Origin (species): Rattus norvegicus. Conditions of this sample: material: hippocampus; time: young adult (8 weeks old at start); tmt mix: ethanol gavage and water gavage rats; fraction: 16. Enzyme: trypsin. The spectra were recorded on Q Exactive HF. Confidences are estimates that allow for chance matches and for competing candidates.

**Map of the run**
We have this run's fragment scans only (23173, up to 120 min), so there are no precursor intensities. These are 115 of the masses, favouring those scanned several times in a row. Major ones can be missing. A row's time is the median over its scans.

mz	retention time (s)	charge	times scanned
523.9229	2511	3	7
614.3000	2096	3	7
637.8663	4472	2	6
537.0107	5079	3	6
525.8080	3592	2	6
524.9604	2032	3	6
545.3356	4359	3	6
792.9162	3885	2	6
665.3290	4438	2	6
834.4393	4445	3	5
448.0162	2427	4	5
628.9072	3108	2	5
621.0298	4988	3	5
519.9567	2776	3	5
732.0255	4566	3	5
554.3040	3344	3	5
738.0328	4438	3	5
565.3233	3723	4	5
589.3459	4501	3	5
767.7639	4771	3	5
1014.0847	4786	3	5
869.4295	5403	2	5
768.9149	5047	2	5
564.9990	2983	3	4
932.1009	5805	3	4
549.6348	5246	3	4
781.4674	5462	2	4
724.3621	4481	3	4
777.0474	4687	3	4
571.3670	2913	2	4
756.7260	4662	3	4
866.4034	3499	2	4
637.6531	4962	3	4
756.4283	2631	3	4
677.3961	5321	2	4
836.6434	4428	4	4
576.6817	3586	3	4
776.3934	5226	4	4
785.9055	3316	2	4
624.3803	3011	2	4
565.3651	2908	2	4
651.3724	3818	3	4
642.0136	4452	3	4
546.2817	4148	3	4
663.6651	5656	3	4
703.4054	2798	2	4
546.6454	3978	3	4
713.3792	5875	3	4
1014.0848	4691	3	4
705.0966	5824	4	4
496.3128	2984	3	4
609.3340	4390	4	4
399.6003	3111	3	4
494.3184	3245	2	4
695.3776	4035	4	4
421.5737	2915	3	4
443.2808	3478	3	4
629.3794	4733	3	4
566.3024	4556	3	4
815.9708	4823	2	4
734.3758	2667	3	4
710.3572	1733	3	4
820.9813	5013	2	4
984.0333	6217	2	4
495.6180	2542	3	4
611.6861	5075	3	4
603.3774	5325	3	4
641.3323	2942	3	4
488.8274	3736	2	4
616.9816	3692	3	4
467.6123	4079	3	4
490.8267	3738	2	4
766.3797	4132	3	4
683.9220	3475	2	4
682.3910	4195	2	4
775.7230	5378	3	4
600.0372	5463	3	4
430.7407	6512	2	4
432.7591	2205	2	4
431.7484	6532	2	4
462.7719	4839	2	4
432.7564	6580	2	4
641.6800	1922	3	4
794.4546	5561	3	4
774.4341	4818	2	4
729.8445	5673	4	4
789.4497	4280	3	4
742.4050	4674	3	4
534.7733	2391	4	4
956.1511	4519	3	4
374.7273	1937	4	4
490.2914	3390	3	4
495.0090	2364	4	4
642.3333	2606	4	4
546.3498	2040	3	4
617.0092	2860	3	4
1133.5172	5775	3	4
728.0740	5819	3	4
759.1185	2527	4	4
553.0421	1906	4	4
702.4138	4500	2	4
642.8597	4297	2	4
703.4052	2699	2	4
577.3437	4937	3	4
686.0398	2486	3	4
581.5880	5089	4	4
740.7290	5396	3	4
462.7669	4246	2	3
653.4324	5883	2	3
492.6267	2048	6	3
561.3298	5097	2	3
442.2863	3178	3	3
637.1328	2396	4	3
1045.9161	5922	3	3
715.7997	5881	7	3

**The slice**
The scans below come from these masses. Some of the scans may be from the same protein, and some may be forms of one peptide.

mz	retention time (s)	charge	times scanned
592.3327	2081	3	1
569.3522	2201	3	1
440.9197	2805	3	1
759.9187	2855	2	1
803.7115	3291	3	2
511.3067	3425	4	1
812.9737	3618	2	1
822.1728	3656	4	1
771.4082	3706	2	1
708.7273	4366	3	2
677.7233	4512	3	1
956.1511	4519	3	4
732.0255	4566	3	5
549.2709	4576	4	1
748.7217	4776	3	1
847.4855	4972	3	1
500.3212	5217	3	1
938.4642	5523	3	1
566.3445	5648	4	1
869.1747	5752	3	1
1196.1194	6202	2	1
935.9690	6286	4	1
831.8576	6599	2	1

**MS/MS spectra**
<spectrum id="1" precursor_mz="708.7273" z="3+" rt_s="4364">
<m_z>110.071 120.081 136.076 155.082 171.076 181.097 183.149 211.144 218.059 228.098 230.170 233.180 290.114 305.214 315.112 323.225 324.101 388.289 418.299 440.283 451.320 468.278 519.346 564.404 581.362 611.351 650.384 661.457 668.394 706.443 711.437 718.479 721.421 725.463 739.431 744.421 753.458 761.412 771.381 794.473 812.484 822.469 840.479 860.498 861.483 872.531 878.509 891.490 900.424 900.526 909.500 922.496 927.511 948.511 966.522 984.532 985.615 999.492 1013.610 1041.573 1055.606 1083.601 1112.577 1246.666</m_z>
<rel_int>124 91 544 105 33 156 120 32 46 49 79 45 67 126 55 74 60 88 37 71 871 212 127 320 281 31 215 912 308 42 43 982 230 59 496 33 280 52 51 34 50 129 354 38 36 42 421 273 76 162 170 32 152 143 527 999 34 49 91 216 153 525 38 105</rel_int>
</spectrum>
Peak labels: y(1) +K[TMTpro] at 451.320, y(2) +L at 564.404, y(3) +P at 661.457, y(4) +G at 718.479, y(5) +C[Carbamidomethyl] at 878.509, y(6) +Y at 1041.573, b(1) +[TMTpro]-Y at 468.278, b(2) +L at 581.362, b(3) +S at 668.394, b(4) +A at 739.431, b(5) +T at 840.479, b(6) +S at 927.511, b(7) +G at 984.532, b(8) +V at 1083.601, b(9) +Y at 1246.666, y(5)-NH3 at 861.483, b(3)-H2O at 650.384, b(4)-H2O at 721.421, b(5)-H2O at 822.469, b(6)-H2O at 909.500, b(7)-H2O at 966.522, a(1) at 440.283, a(4) at 711.437, a(5) at 812.484, a(8) at 1055.606, internal GP at 155.082, internal PL-CO at 183.149, internal PL at 211.144, internal C[Carbamidomethyl]G at 218.059, internal C[Carbamidomethyl]GP at 315.112, internal YC[Carbamidomethyl] at 324.101, imm Y at 136.076, cleaved tag at 305.214
Peptide: [TMTpro]-YLSATSGVYC[Carbamidomethyl]GPLK[TMTpro]
Confidence: near certain

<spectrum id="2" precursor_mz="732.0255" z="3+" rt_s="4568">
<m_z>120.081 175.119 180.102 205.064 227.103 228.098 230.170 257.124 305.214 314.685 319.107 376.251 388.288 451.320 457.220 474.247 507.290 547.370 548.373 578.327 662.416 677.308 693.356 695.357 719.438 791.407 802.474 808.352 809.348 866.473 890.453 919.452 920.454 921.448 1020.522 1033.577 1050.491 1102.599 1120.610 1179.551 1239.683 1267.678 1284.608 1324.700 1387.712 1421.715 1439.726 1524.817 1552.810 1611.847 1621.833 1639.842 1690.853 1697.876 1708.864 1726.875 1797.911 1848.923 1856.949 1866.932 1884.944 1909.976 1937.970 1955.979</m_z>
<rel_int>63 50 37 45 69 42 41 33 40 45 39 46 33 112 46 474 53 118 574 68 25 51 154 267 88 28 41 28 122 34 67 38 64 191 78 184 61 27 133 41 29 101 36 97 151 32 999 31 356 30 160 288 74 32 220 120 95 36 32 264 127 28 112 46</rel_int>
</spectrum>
Peak labels: y(1) +R at 175.119, y(4) +PAM at 474.247, b(1) +[TMTpro]-A at 376.251, b(2) +M at 507.290, b(3) +A at 578.327, b(4) +D at 693.356, b(6) +PE at 919.452, b(10) at 1387.712, y(4)-NH3 at 457.220, cleaved tag at 305.214
Peptide: [TMTpro]-AMADPEVQQIMSDPAMR
Confidence: very likely

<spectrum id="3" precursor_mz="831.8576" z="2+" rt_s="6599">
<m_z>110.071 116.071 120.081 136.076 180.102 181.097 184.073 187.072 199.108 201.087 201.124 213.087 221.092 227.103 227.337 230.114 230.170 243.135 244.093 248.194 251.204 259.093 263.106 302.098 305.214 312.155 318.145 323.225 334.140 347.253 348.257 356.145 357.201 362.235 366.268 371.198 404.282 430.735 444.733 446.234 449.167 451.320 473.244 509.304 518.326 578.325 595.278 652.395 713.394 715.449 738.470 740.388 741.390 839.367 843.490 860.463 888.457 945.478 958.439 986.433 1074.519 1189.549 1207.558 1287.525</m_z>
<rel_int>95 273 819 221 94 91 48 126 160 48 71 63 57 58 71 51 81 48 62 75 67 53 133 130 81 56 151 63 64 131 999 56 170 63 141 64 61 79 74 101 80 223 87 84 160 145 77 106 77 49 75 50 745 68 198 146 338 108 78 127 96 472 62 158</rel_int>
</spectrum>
Peak labels: y(1) +P at 116.071, y(2) +M[Oxidation] at 263.106, b(1) +[TMTpro]-G at 362.235, b(2) +F at 509.304, b(4) +S[Phospho]Y at 839.367, b(5) +F at 986.433, b(8) +GED at 1287.525, y(2)-CH4SO at 199.108, b(3)-H3PO4 at 578.325, b(4)-H3PO4 at 741.390, b(5)-H3PO4 at 888.457, b(6)-H3PO4 at 945.478, b(7)-H3PO4 at 1074.519, b(8)-H3PO4 at 1189.549, a(5) at 958.439, internal GE at 187.072, internal GED at 302.098, internal FGE at 334.140, internal FGED at 449.167, imm F at 120.081, imm Y at 136.076, cleaved tag at 305.214
Peptide: [TMTpro]-GFS[Phospho]YFGEDLM[Oxidation]P
Confidence: near certain

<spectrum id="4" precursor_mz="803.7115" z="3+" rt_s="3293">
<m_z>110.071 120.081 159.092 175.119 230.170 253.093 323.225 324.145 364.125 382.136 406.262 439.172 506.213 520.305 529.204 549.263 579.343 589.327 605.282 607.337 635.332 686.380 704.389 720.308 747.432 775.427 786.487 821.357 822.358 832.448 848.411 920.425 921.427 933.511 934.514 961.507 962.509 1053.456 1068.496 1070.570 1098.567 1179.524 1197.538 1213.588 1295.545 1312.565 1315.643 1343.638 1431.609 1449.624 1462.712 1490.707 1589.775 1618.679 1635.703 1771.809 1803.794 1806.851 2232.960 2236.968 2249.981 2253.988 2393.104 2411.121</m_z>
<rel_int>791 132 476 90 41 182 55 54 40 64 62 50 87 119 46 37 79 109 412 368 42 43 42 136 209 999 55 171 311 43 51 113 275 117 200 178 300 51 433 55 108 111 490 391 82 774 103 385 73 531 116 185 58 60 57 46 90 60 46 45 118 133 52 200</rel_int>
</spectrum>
Peak labels: y(1) +R at 175.119, y(4) +C[Carbamidomethyl]NG at 506.213, y(5) +V at 605.282, y(6) +D at 720.308, y(7) +T at 821.357, y(8) +V at 920.425, b(1) +[TMTpro]-T at 406.262, b(2) +N at 520.305, b(3) +S at 607.337, b(4) +P at 704.389, b(5) +A at 775.427, b(6) +W at 961.507, b(7) +H at 1098.567, b(8) +D at 1213.588, b(3)-H2O at 589.327, b(4)-H2O at 686.380, a(3) at 579.343, a(5) at 747.432, a(6) at 933.511, a(7) at 1070.570, internal HD at 253.093, internal WH at 324.145, internal HDE-H2O at 364.125, internal HDE at 382.136, internal WHD at 439.172, internal HDEF at 529.204, imm H at 110.071, imm F at 120.081, imm W at 159.092
Peptide: [TMTpro]-TNSPAWHDEFVTDVC[Carbamidomethyl]NGR
Confidence: near certain

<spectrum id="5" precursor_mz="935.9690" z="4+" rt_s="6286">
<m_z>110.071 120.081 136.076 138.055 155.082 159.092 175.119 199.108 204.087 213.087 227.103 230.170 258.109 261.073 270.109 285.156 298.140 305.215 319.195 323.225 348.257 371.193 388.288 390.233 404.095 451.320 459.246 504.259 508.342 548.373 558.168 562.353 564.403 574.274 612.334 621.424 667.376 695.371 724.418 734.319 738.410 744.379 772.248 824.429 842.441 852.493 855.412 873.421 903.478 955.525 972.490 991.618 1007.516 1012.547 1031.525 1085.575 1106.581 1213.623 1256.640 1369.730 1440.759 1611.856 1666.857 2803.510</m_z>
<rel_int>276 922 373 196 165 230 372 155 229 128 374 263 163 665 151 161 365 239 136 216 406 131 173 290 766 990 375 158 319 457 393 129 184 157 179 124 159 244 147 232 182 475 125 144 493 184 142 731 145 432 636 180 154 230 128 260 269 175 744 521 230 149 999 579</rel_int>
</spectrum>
Peak labels: y(1) +K[TMTpro] at 451.320, y(2) +G at 508.342, y(4) +TD at 724.418, y(6) +C[Carbamidomethyl]F at 1031.525, b(4) at 667.376, b(5) +A at 738.410, b(8)-H2O at 1007.516, b(9)-H2O at 1106.581, imm F at 120.081, cleaved tag at 305.215
Peptide: [TMTpro]-SFGAAGETVVVEELLEGEEVSC[Carbamidomethyl]LC[Carbamidomethyl]FTDGK[TMTpro]
Confidence: toss-up

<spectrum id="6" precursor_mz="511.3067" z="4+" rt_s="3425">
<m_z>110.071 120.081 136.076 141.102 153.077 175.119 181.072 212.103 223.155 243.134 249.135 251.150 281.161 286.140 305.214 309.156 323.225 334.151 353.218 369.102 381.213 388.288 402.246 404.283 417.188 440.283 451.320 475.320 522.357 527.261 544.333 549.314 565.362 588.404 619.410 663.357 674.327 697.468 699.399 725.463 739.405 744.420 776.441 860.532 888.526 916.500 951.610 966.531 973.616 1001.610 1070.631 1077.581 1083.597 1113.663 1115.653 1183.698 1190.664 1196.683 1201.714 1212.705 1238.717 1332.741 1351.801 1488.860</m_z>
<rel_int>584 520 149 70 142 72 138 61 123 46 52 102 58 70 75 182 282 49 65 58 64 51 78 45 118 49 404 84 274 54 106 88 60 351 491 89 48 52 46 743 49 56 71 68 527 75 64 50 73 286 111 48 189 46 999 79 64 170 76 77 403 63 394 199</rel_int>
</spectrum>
Peak labels: y(1) +K[TMTpro] at 451.320, y(2) +A at 522.357, y(3) +P at 619.410, b(1) +[TMTpro]-V at 404.283, b(2) +A at 475.320, b(3) +I at 588.404, b(4) +H at 725.463, b(5) +Y at 888.526, b(6) +I at 1001.610, b(7) +N at 1115.653, b(8) +P at 1212.705, a(4) at 697.468, a(5) at 860.532, a(6) at 973.616, internal NP at 212.103, internal IH-CO at 223.155, internal IH at 251.150, internal NPP at 309.156, imm H at 110.071, imm Y at 136.076, cleaved tag at 305.214
Peptide: [TMTpro]-VAIHYINPPNPAK[TMTpro]
Confidence: near certain

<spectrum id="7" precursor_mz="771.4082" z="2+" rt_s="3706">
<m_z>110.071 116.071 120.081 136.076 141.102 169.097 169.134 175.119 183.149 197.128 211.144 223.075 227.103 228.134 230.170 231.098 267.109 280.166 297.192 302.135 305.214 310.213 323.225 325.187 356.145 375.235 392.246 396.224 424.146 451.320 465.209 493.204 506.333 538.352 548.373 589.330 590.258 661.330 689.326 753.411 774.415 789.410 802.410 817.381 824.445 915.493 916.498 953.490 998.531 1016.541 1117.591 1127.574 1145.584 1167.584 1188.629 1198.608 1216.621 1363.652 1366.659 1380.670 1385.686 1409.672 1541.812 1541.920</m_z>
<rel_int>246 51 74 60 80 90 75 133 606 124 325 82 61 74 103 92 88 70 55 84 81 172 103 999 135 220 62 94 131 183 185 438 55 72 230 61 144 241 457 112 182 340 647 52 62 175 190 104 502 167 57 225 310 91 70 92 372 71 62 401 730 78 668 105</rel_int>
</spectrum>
Peak labels: y(1) +R at 175.119, y(3) +VT at 375.235, y(5) +VD at 589.330, y(7) +AE at 789.410, b(1) +[TMTpro]-S at 392.246, b(4) +FVD at 753.411, b(5) +A at 824.445, b(6) +E at 953.490, b(8) +VD at 1167.584, p at 1541.812, imm F at 120.081, cleaved tag at 305.214
Peptide: [TMTpro]-SFVDAEVDVTR
Confidence: very likely

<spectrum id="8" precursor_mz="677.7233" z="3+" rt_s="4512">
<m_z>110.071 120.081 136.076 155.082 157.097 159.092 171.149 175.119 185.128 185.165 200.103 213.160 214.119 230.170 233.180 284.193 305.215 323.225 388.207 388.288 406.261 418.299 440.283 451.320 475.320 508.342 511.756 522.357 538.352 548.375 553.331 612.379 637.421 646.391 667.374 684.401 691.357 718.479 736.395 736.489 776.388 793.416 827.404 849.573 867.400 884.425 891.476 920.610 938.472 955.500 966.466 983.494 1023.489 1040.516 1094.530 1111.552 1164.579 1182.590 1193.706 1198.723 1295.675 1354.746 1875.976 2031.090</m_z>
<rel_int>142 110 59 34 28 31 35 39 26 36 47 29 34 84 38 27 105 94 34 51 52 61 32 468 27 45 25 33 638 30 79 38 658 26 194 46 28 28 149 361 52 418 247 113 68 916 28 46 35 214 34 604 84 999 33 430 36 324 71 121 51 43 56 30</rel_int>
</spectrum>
Peak labels: y(1) +K[TMTpro] at 451.320, y(2) +S at 538.352, y(3) +V at 637.421, y(4) +V at 736.489, y(5) +L at 849.573, y(6) +A at 920.610, b(1) +[TMTpro]-T at 406.261, b(2) +F at 553.331, b(3) +N at 667.374, b(4) +C[Carbamidomethyl] at 827.404, b(5) +G at 884.425, b(6) +V at 983.494, b(7) +G at 1040.516, b(8) +A at 1111.552, b(9) +A at 1182.590, b(10) +L at 1295.675, y(4)-H2O at 718.479, b(5)-NH3 at 867.400, b(6)-NH3 at 966.466, b(7)-NH3 at 1023.489, b(8)-NH3 at 1094.530, b(9)-H2O at 1164.579, a(6) at 955.500, internal GV at 157.097, internal AL at 185.128, internal LV-CO at 185.165, internal GAA at 200.103, internal LV at 213.160, internal GVG at 214.119, imm F at 120.081, cleaved tag at 305.215
Peptide: [TMTpro]-TFNC[Carbamidomethyl]GVGAALVVSK[TMTpro]
Confidence: near certain

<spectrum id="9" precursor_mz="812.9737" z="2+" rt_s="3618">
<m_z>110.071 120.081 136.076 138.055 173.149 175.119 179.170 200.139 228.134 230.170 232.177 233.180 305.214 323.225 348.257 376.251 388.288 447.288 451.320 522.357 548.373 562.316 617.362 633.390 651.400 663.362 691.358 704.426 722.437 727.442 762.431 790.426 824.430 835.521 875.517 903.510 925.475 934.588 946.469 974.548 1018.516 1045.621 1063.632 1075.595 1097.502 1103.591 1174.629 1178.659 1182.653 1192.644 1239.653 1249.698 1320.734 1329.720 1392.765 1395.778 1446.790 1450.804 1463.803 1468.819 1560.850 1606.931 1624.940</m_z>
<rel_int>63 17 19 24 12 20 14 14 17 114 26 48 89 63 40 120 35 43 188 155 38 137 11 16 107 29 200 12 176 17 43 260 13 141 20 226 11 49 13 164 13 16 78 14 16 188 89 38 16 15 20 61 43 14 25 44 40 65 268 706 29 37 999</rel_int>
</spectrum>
Peak labels: y(1) +K[TMTpro] at 451.320, y(2) +A at 522.357, y(3) +E at 651.400, y(4) +A at 722.437, y(5) +L at 835.521, y(6) +V at 934.588, y(7) +E at 1063.632, y(8) +D at 1178.659, y(9) +A at 1249.698, b(1) +[TMTpro]-A at 376.251, b(2) +A at 447.288, b(3) +D at 562.316, b(4) +E at 691.358, b(5) +V at 790.426, b(6) +L at 903.510, b(7) +A at 974.548, b(8) +E at 1103.591, b(9) +A at 1174.629, y(3)-H2O at 633.390, y(4)-H2O at 704.426, y(7)-H2O at 1045.621, a(1) at 348.257, a(4) at 663.362, a(5) at 762.431, a(6) at 875.517, a(8) at 1075.595, p at 1624.940, cleaved tag at 305.214
Peptide: [TMTpro]-AADEVLAEAK[TMTpro]
Confidence: near certain

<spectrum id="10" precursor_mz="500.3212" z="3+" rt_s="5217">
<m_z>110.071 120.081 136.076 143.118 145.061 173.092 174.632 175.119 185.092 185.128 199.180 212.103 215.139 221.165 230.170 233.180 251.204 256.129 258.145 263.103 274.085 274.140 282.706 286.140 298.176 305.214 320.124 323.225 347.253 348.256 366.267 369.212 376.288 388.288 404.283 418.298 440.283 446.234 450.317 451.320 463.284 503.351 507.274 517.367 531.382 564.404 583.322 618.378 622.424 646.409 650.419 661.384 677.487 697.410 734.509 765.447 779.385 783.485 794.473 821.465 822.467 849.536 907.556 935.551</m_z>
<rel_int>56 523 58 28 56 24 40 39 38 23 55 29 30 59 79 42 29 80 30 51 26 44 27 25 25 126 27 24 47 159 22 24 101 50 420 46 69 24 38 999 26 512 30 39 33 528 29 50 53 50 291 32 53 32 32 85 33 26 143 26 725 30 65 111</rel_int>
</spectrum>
Peak labels: y(1) +K[TMTpro] at 451.320, y(2) +L at 564.404, y(2)^2 at 282.706, y(3) +L at 677.487, y(4) +G at 734.509, y(5) +N[Deamidated] at 849.536, b(1) +[TMTpro]-V at 404.283, b(2) +V at 503.351, b(3) +F at 650.419, b(4) +N[Deamidated] at 765.447, b(5) +G at 822.467, b(6) +L at 935.551, a(1) at 376.288, a(3) at 622.424, a(5) at 794.473, a(6) at 907.556, internal FN[Deamidated] at 263.103, internal N[Deamidated]GL at 286.140, internal FN[Deamidated]G at 320.124, imm F at 120.081, cleaved tag at 305.214
Peptide: [TMTpro]-VVFN[Deamidated]GLLK[TMTpro]
Confidence: near certain

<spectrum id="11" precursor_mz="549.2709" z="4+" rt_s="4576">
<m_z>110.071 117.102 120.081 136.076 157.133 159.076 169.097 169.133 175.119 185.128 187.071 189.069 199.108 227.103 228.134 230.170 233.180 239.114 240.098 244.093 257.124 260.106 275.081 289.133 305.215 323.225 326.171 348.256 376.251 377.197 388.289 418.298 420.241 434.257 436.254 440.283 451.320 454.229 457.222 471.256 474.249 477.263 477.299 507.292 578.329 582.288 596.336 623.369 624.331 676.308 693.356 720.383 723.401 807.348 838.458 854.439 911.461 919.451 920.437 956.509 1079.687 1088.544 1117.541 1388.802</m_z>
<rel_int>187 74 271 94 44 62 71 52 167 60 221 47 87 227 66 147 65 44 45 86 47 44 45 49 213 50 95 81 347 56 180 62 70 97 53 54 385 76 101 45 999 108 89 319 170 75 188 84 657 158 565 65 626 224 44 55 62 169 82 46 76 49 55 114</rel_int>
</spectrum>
The same neutral mass as scan 2, in a different charge state and at about the same time. The peaks in common include scan 2's b(1), b(2), b(3), b(4), b(6), y(1) and y(4).
Peak labels: y(1) +R at 175.119, y(3) +AM at 377.197, y(4) +P at 474.249, y(6) +SD at 676.308, y(7) +M at 807.348, y(8) +I at 920.437, b(1) +[TMTpro]-A at 376.251, b(2) +M at 507.292, b(3) +A at 578.329, b(4) +D at 693.356, b(6) +PE at 919.451, y(2)-NH3 at 289.133, y(4)-NH3 at 457.222, a(1) at 348.256, internal PEV at 326.171, internal PEVQ at 454.229, internal PEVQQ at 582.288, cleaved tag at 305.215
Peptide: [TMTpro]-AMADPEVQQIMSDPAMR
Confidence: near certain

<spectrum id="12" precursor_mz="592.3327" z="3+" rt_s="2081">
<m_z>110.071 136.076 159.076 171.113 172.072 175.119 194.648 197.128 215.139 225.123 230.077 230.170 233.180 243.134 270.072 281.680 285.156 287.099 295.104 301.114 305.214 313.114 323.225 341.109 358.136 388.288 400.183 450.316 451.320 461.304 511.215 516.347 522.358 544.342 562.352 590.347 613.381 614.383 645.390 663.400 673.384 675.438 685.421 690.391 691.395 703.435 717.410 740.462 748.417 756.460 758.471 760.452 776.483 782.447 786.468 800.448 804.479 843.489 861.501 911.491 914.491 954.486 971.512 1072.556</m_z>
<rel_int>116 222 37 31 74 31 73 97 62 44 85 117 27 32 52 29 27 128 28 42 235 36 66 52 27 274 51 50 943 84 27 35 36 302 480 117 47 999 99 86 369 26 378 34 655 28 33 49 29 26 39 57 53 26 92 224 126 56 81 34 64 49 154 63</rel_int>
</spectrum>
Peak labels: y(1) +K[TMTpro] at 451.320, y(2) +Y at 614.383, y(3) +A at 685.421, y(4) +D at 800.448, y(5) +N at 914.491, y(6) +G at 971.512, b(2) +EK[TMTpro] at 562.352, b(2)^2 at 281.680, b(3) +E at 691.395, b(4) +L at 804.479, b(5) +G at 861.501, y(6)-NH3 at 954.486, b(2)-H2O at 544.342, b(3)-H2O at 673.384, b(4)-H2O at 786.468, b(5)-H2O at 843.489, b(7)-H2O at 1072.556, a(3) at 663.400, a(4) at 776.483, internal LG at 171.113, internal GN at 172.072, internal EL-CO at 215.139, internal EL-H2O at 225.123, internal ND at 230.077, internal EL at 243.134, internal LGN at 285.156, internal GND at 287.099, internal NDA at 301.114, internal GNDA at 358.136, internal LGND at 400.183, internal K[TMTpro]EL at 675.438, imm Y at 136.076, cleaved tag at 305.214
Peptide: EK[TMTpro]ELGNDAYK[TMTpro]
Confidence: near certain

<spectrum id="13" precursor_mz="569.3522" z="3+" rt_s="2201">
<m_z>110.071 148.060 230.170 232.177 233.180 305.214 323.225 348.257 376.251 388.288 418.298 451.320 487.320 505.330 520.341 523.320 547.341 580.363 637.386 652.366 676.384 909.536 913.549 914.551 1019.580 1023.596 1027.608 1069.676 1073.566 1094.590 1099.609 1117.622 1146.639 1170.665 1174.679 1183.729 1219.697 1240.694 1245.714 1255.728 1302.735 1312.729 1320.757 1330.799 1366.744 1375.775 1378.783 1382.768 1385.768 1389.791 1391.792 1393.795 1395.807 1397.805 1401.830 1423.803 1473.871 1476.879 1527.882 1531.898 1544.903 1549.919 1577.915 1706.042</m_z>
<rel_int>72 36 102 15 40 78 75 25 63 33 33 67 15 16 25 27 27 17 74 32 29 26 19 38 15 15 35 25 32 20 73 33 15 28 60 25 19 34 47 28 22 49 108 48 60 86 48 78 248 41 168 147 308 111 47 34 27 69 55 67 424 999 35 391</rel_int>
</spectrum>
Peak labels: y(1) +K[TMTpro] at 451.320, y(2) +E at 580.363, y(3) +G at 637.386, y(5) +NK[TMTpro] at 1183.729, y(6) +F at 1330.799, b(1) +[TMTpro]-A at 376.251, b(2) +F at 523.320, b(6) at 1255.728, a(1) at 348.257, p at 1706.042, cleaved tag at 305.214
Peptide: [TMTpro]-AFNK[TMTpro]GEK[TMTpro]
Confidence: very likely

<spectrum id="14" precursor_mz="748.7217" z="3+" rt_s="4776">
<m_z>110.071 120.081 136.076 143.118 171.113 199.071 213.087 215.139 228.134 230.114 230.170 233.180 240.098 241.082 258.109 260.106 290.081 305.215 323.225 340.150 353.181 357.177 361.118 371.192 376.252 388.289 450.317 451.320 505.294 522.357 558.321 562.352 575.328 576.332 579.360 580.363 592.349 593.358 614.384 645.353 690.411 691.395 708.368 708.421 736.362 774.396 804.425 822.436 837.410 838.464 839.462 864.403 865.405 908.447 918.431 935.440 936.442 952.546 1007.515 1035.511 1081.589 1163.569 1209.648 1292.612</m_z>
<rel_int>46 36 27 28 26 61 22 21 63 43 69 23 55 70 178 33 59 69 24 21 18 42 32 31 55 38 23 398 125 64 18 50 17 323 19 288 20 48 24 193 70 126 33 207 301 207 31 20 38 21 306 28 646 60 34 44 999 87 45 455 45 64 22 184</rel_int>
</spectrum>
Peak labels: y(1) +K[TMTpro] at 451.320, y(2) +E at 580.363, y(3) +Q at 708.421, y(4) +M at 839.462, y(5) +I at 952.546, y(6) +E at 1081.589, y(7) +Q at 1209.648, b(1) +[TMTpro]-A at 376.252, b(2) +E at 505.294, b(3) +A at 576.332, b(4) +C[Carbamidomethyl] at 736.362, b(5) +E at 865.405, b(6) +A at 936.442, b(7) +V at 1035.511, b(8) +Q at 1163.569, b(9) +E at 1292.612, y(2)-H2O at 562.352, y(3)-H2O at 690.411, y(3)-NH3 at 691.395, y(4)-NH3 at 822.436, b(3)-H2O at 558.321, b(6)-H2O at 918.431, a(4) at 708.368, a(5) at 837.410, a(6) at 908.447, a(7) at 1007.515, internal AV-CO at 143.118, internal AV at 171.113, internal VQ at 228.134, internal QE-CO at 230.114, internal QE-H2O at 240.098, internal QE at 258.109, internal MQ at 260.106, internal C[Carbamidomethyl]E at 290.081, internal QEI-H2O at 353.181, internal VQE at 357.177, internal EAC[Carbamidomethyl] at 361.118, internal QEI at 371.192, cleaved tag at 305.215
Peptide: [TMTpro]-AEAC[Carbamidomethyl]EAVQEIMQEK[TMTpro]
Confidence: near certain

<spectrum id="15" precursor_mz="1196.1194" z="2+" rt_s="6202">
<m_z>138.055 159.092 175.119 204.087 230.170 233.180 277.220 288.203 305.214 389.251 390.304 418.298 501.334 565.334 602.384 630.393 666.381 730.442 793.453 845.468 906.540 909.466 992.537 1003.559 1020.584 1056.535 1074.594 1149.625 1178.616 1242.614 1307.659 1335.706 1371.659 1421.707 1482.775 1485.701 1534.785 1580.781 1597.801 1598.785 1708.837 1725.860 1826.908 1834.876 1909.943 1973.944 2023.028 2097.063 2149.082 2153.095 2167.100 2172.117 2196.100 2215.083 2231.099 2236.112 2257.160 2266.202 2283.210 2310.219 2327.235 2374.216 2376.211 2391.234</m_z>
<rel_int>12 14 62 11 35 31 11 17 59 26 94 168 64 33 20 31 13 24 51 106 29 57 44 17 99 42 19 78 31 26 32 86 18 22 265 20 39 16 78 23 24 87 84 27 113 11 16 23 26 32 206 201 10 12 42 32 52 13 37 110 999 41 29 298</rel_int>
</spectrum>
Peak labels: y(1) +R at 175.119, y(2) +L at 288.203, y(3) +T at 389.251, y(5) +QL at 630.393, y(6) +Y at 793.453, y(7) +L at 906.540, y(8) +N at 1020.584, y(9) +E at 1149.625, y(10) +W at 1335.706, y(11) +F at 1482.775, y(12) +D at 1597.801, y(13) +Q at 1725.860, y(14) +T at 1826.908, y(15) +M[Oxidation] at 1973.944, b(1) +[TMTpro]-L at 418.298, b(2) +M[Oxidation] at 565.334, b(3) +T at 666.381, b(5) +QD at 909.466, b(6) +F at 1056.535, b(7) +W at 1242.614, b(8) +E at 1371.659, b(9) +N at 1485.701, b(10) +L at 1598.785, y(8)-NH3 at 1003.559, y(13)-NH3 at 1708.837, y(15)-CH4SO at 1909.943, b(2)-CH4SO at 501.334, b(3)-CH4SO at 602.384, b(4)-CH4SO at 730.442, b(5)-CH4SO at 845.468, b(6)-CH4SO at 992.537, b(7)-CH4SO at 1178.616, b(8)-CH4SO at 1307.659, b(9)-CH4SO at 1421.707, b(10)-CH4SO at 1534.785, b(10)-H2O at 1580.781, a(1) at 390.304, p at 2391.234, imm W at 159.092, cleaved tag at 305.214
Peptide: [TMTpro]-LM[Oxidation]TQDFWENLYQLTLR
Confidence: near certain

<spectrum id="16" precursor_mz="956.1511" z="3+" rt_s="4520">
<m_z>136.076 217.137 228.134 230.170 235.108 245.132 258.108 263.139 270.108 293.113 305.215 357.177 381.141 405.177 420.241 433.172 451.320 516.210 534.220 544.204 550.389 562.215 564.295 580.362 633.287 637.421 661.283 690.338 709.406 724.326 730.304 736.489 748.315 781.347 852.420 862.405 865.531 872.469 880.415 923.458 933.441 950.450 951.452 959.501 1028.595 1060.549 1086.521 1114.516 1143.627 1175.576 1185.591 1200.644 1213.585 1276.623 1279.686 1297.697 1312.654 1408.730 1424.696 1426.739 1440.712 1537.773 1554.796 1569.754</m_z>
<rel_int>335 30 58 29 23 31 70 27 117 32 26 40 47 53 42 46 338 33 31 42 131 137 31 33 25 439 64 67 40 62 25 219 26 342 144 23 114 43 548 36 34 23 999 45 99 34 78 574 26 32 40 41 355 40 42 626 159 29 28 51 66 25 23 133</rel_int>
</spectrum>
Peak labels: y(1) +K[TMTpro] at 451.320, y(2) +V at 550.389, y(3) +S at 637.421, y(4) +V at 736.489, y(5) +E at 865.531, y(6) +Y at 1028.595, y(7) +D at 1143.627, y(8) +G at 1200.644, y(9) +P at 1297.697, y(10) +E at 1426.739, y(11) +Q at 1554.796, b(1) +[TMTpro]-D at 420.241, b(3) +GS at 564.295, b(4) +C[Carbamidomethyl] at 724.326, b(5) +G at 781.347, b(6) +V at 880.415, b(7) +A at 951.452, b(8) +Y at 1114.516, b(9) +V at 1213.585, b(10) +V at 1312.654, b(11) +Q at 1440.712, b(12) +E at 1569.754, y(9)-H2O at 1279.686, y(10)-H2O at 1408.730, y(11)-NH3 at 1537.773, b(6)-H2O at 862.405, b(7)-H2O at 933.441, a(6) at 852.420, a(7) at 923.458, a(8) at 1086.521, a(9) at 1185.591, internal VQ at 228.134, internal AY at 235.108, internal QE at 258.108, internal YV at 263.139, internal PGD at 270.108, internal YE at 293.113, internal VQE at 357.177, internal PGDY at 433.172, internal PGDYE at 562.215, internal PGDYEV at 661.283, imm Y at 136.076, cleaved tag at 305.215
Peptide: [TMTpro]-DGSC[Carbamidomethyl]GVAYVVQEPGDYEVSVK[TMTpro]
Confidence: near certain

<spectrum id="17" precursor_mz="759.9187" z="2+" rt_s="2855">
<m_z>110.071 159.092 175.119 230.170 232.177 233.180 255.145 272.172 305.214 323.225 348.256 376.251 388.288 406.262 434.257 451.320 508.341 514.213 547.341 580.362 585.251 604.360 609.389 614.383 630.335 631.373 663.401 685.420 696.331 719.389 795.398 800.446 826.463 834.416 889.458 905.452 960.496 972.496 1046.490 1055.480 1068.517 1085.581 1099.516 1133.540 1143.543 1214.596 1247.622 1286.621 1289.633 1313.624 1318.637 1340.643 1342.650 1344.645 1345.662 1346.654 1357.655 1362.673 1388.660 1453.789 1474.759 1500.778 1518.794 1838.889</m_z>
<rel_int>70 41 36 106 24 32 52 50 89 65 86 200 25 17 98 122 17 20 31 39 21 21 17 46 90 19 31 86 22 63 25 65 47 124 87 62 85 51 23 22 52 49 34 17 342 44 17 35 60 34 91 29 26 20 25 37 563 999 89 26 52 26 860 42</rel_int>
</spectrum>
Against scan 12, the neutral mass is about 256.15 Da lighter. The peaks in common include that scan's y(1), y(2), y(3) and y(4).
Peak labels: y(1) +K[TMTpro] at 451.320, y(2) +Y at 614.383, y(3) +A at 685.420, y(4) +D at 800.446, y(6) +GN[Deamidated] at 972.496, y(7) +L at 1085.581, b(1) +[TMTpro]-E at 434.257, b(2) +L at 547.341, b(3) +G at 604.360, b(4) +N[Deamidated] at 719.389, b(5) +D at 834.416, b(6) +A at 905.452, b(7) +Y at 1068.517, a(1) at 406.262, cleaved tag at 305.214
Peptide: [TMTpro]-ELGN[Deamidated]DAYK[TMTpro]
Confidence: near certain

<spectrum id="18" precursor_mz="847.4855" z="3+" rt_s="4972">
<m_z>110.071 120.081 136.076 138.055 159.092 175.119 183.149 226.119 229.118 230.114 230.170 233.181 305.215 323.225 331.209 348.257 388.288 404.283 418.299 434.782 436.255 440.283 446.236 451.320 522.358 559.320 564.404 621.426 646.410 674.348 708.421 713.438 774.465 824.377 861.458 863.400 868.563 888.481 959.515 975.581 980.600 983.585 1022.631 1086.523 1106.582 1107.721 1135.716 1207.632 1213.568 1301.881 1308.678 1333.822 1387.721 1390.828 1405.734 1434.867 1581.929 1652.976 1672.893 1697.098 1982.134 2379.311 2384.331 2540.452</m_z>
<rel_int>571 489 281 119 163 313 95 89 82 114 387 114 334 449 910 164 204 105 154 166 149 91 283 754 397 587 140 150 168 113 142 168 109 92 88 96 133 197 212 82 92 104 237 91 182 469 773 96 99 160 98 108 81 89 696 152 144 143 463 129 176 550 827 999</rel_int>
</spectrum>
Peak labels: -
Peptide: none found

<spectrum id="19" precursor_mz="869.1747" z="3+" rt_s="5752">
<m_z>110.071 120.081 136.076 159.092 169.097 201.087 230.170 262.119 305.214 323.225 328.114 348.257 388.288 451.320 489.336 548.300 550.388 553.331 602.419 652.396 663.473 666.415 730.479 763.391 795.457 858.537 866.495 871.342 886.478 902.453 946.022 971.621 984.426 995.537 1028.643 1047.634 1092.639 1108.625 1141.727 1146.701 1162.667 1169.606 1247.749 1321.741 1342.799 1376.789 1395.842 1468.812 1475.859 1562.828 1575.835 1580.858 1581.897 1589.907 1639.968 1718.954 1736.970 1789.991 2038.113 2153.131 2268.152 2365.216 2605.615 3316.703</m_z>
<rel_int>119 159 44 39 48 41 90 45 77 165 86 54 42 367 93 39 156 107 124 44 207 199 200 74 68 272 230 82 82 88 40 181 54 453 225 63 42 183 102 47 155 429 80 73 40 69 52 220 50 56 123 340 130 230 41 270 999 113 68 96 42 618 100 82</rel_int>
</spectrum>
Peak labels: -
Peptide: unassigned

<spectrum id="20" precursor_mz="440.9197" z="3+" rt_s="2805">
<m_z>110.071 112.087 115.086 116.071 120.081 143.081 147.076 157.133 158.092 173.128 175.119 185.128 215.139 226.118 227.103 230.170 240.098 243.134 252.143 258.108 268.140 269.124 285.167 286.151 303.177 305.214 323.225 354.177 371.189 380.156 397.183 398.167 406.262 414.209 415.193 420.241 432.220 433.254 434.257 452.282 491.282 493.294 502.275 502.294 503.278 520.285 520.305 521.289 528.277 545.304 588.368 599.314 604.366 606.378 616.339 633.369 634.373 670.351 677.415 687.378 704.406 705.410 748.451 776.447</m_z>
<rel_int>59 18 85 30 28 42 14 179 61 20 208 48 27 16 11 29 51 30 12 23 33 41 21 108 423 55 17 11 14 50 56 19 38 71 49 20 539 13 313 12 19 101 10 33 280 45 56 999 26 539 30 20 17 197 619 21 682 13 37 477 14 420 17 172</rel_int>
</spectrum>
Peak labels: y(1) +R at 175.119, y(2) +Q at 303.177, y(3) +E at 432.220, y(4) +I at 545.304, y(5) +A at 616.339, y(6) +A at 687.378, b(1) +[TMTpro]-E at 434.257, b(2) +S at 521.289, b(3) +L at 634.373, b(4) +A at 705.410, b(5) +A at 776.447, y(1)-NH3 at 158.092, y(2)-H2O at 285.167, y(2)-NH3 at 286.151, y(3)-H2O at 414.209, y(3)-NH3 at 415.193, y(4)-NH3 at 528.277, y(5)-NH3 at 599.314, y(6)-NH3 at 670.351, b(2)-H2O at 503.278, a(1) at 406.262, a(2) at 493.294, a(3) at 606.378, a(4) at 677.415, a(5) at 748.451, internal AA-CO at 115.086, internal AA at 143.081, internal LA-CO at 157.133, internal LA at 185.128, internal IE-CO at 215.139, internal EQ-H2O at 240.098, internal IE at 243.134, internal EQ at 258.108, imm R-NH3 at 112.087, cleaved tag at 305.214
Peptide: [TMTpro]-ESLAAIEQR
Confidence: near certain

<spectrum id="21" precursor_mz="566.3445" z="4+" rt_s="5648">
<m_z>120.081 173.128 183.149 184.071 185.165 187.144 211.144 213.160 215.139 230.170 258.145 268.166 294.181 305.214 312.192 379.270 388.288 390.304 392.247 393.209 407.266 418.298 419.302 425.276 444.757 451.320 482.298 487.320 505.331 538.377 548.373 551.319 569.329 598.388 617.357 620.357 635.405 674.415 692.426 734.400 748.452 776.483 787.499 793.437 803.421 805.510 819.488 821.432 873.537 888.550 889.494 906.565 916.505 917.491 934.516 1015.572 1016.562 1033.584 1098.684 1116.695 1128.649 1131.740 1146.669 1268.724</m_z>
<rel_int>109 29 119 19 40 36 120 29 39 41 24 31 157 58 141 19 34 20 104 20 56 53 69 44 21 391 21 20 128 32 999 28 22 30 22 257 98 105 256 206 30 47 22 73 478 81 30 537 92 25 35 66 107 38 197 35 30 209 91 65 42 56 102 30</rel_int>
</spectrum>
Peak labels: y(1) +K[TMTpro] at 451.320, y(2) +P at 548.373, y(3) +S at 635.405, y(4) +G at 692.426, y(5) +L at 805.510, y(6) +T at 906.565, y(8) +PL at 1116.695, b(1) +[TMTpro]-S at 392.247, b(2) +I at 505.331, b(3) +D at 620.357, b(4) +N at 734.400, b(5) +S at 821.432, b(6) +I at 934.516, b(7) +V at 1033.584, b(8) +L at 1146.669, y(4)-H2O at 674.415, y(5)-H2O at 787.499, y(6)-H2O at 888.550, y(8)-H2O at 1098.684, b(2)-H2O at 487.320, b(5)-H2O at 803.421, b(6)-H2O at 916.505, b(6)-NH3 at 917.491, b(7)-H2O at 1015.572, b(7)-NH3 at 1016.562, b(8)-H2O at 1128.649, a(5) at 793.437, internal LP-CO at 183.149, internal IV-CO at 185.165, internal LT-CO at 187.144, internal LP at 211.144, internal IV at 213.160, internal LT at 215.139, internal LGS at 258.145, internal PLT-H2O at 294.181, internal PLT at 312.192, internal LPLT at 425.276, internal PLTLG at 482.298, internal PLTLGS at 569.329, cleaved tag at 305.214
Peptide: [TMTpro]-SIDNSIVLPLTLGSPK[TMTpro]
Confidence: near certain

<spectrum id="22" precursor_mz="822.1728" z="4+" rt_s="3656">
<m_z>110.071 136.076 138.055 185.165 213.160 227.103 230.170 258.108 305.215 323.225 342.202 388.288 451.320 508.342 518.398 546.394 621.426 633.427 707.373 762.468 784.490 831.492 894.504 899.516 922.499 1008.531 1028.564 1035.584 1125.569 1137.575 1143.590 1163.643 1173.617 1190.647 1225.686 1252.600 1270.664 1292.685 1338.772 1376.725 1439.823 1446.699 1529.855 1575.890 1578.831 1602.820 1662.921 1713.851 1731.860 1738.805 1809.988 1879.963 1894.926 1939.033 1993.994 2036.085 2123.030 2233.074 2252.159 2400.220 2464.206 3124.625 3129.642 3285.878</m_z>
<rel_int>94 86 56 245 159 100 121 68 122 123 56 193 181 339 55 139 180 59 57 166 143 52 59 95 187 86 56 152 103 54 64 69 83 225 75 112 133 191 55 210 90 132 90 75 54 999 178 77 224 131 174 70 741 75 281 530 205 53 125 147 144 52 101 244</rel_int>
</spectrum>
Peak labels: -
Peptide: unassigned

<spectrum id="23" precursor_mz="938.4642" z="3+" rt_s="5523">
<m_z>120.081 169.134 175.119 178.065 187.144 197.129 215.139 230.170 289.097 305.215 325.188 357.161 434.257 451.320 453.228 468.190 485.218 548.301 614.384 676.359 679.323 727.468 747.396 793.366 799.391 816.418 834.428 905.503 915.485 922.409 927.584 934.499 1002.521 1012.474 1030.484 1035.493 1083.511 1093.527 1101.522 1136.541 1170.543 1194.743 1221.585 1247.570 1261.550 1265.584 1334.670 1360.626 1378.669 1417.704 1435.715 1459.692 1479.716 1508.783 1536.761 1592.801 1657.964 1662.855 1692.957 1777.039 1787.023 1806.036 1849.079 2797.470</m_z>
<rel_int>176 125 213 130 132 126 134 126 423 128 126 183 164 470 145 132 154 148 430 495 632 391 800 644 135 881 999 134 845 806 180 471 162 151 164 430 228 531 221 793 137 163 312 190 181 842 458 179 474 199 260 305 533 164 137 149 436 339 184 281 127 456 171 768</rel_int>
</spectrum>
Peak labels: y(1) +R at 175.119, y(3) +FM at 453.228, y(5) +PE at 679.323, y(6) +N at 793.366, y(7) +E at 922.409, y(8) +L at 1035.493, y(9) +T at 1136.541, y(10) +E at 1265.584, y(11) +L at 1378.669, y(12) +T at 1479.716, y(13) +L at 1592.801, b(1) +[TMTpro]-E at 434.257, b(2) +N at 548.301, b(3) +Q at 676.359, b(4) +A at 747.396, b(5) +S at 834.428, b(7) +VC[Carbamidomethyl] at 1093.527, b(8) +Q at 1221.585, b(9) +L at 1334.670, b(10) +T at 1435.715, y(10)-H2O at 1247.570, b(5)-H2O at 816.418, b(6)-H2O at 915.485, b(10)-H2O at 1417.704, internal LT-CO at 187.144, internal LT-H2O at 197.129, internal LT at 215.139, internal C[Carbamidomethyl]Q at 289.097, imm F at 120.081, cleaved tag at 305.215
Peptide: [TMTpro]-ENQASVC[Carbamidomethyl]QLTLETLENPEFMR
Confidence: near certain

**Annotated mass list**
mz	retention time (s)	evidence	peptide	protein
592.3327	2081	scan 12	EK[TMTpro]ELGNDAYK[TMTpro]	Stip1
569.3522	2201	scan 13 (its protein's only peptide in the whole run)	[TMTpro]-AFNK[TMTpro]GEK[TMTpro]	Itgb1 (rests on one peptide)
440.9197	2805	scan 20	[TMTpro]-ESLAAIEQR	Scn2a (or a close relative)
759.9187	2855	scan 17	[TMTpro]-ELGN[Deamidated]DAYK[TMTpro]	Stip1
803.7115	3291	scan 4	[TMTpro]-TNSPAWHDEFVTDVC[Carbamidomethyl]NGR	Prkce
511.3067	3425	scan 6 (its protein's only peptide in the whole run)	[TMTpro]-VAIHYINPPNPAK[TMTpro]	Rae1 (rests on one peptide)
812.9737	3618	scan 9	[TMTpro]-AADEVLAEAK[TMTpro]	Cdc73
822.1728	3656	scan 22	no label	-
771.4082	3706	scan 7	[TMTpro]-SFVDAEVDVTR	Cdc73
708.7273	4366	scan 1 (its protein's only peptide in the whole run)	[TMTpro]-YLSATSGVYC[Carbamidomethyl]GPLK[TMTpro]	Supv3l1 (rests on one peptide)
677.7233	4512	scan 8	[TMTpro]-TFNC[Carbamidomethyl]GVGAALVVSK[TMTpro]	Gart
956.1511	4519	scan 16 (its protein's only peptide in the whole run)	[TMTpro]-DGSC[Carbamidomethyl]GVAYVVQEPGDYEVSVK[TMTpro]	Flna (rests on one peptide)
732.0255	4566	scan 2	[TMTpro]-AMADPEVQQIMSDPAMR	Stip1
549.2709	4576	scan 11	[TMTpro]-AMADPEVQQIMSDPAMR	Stip1
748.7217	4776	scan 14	[TMTpro]-AEAC[Carbamidomethyl]EAVQEIMQEK[TMTpro]	Gart
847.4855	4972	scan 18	no label	-
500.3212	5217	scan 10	[TMTpro]-VVFN[Deamidated]GLLK[TMTpro]	Prkce
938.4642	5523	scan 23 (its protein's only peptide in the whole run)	[TMTpro]-ENQASVC[Carbamidomethyl]QLTLETLENPEFMR	Ankle2 (rests on one peptide)
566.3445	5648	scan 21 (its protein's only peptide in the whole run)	[TMTpro]-SIDNSIVLPLTLGSPK[TMTpro]	Atp13a1 (rests on one peptide)
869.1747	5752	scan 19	no label	-
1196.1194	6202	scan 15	[TMTpro]-LM[Oxidation]TQDFWENLYQLTLR	Scn2a (or a close relative)
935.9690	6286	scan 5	[TMTpro]-SFGAAGETVVVEELLEGEEVSC[Carbamidomethyl]LC[Carbamidomethyl]FTDGK[TMTpro] (uncertain)	Gart, if the peptide is right
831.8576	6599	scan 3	[TMTpro]-GFS[Phospho]YFGEDLM[Oxidation]P	Prkce

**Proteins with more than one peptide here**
- Scans 2, 11, 12 and 17: 3 peptides of Stress-induced-phosphoprotein 1 (Stip1, O35814). These scans cover residues 228-237 and 489-505 of its 543 residues.
- Scans 3, 4 and 10: 3 peptides of Protein kinase C epsilon type (Prkce, P09216). These scans cover residues 2-9, 60-77 and 727-737 of its 737 residues.
- Scans 7 and 9: 2 peptides of Parafibromin (Cdc73, Q4V8C8). These scans cover residues 127-136 and 212-222 of its 531 residues.
- Scans 8 and 14: 2 peptides of Trifunctional purine biosynthetic protein adenosine-3 (Gart, A6JLG8). These scans cover residues 165-178 and 730-743 of its 1010 residues. Scan 5 may belong here too.
- Scans 15 and 20: 2 peptides of Sodium channel protein type 2 subunit alpha (Scn2a, P04775). These scans cover residues 20-28 and 380-395 of its 2005 residues. Each could also come from a close relative.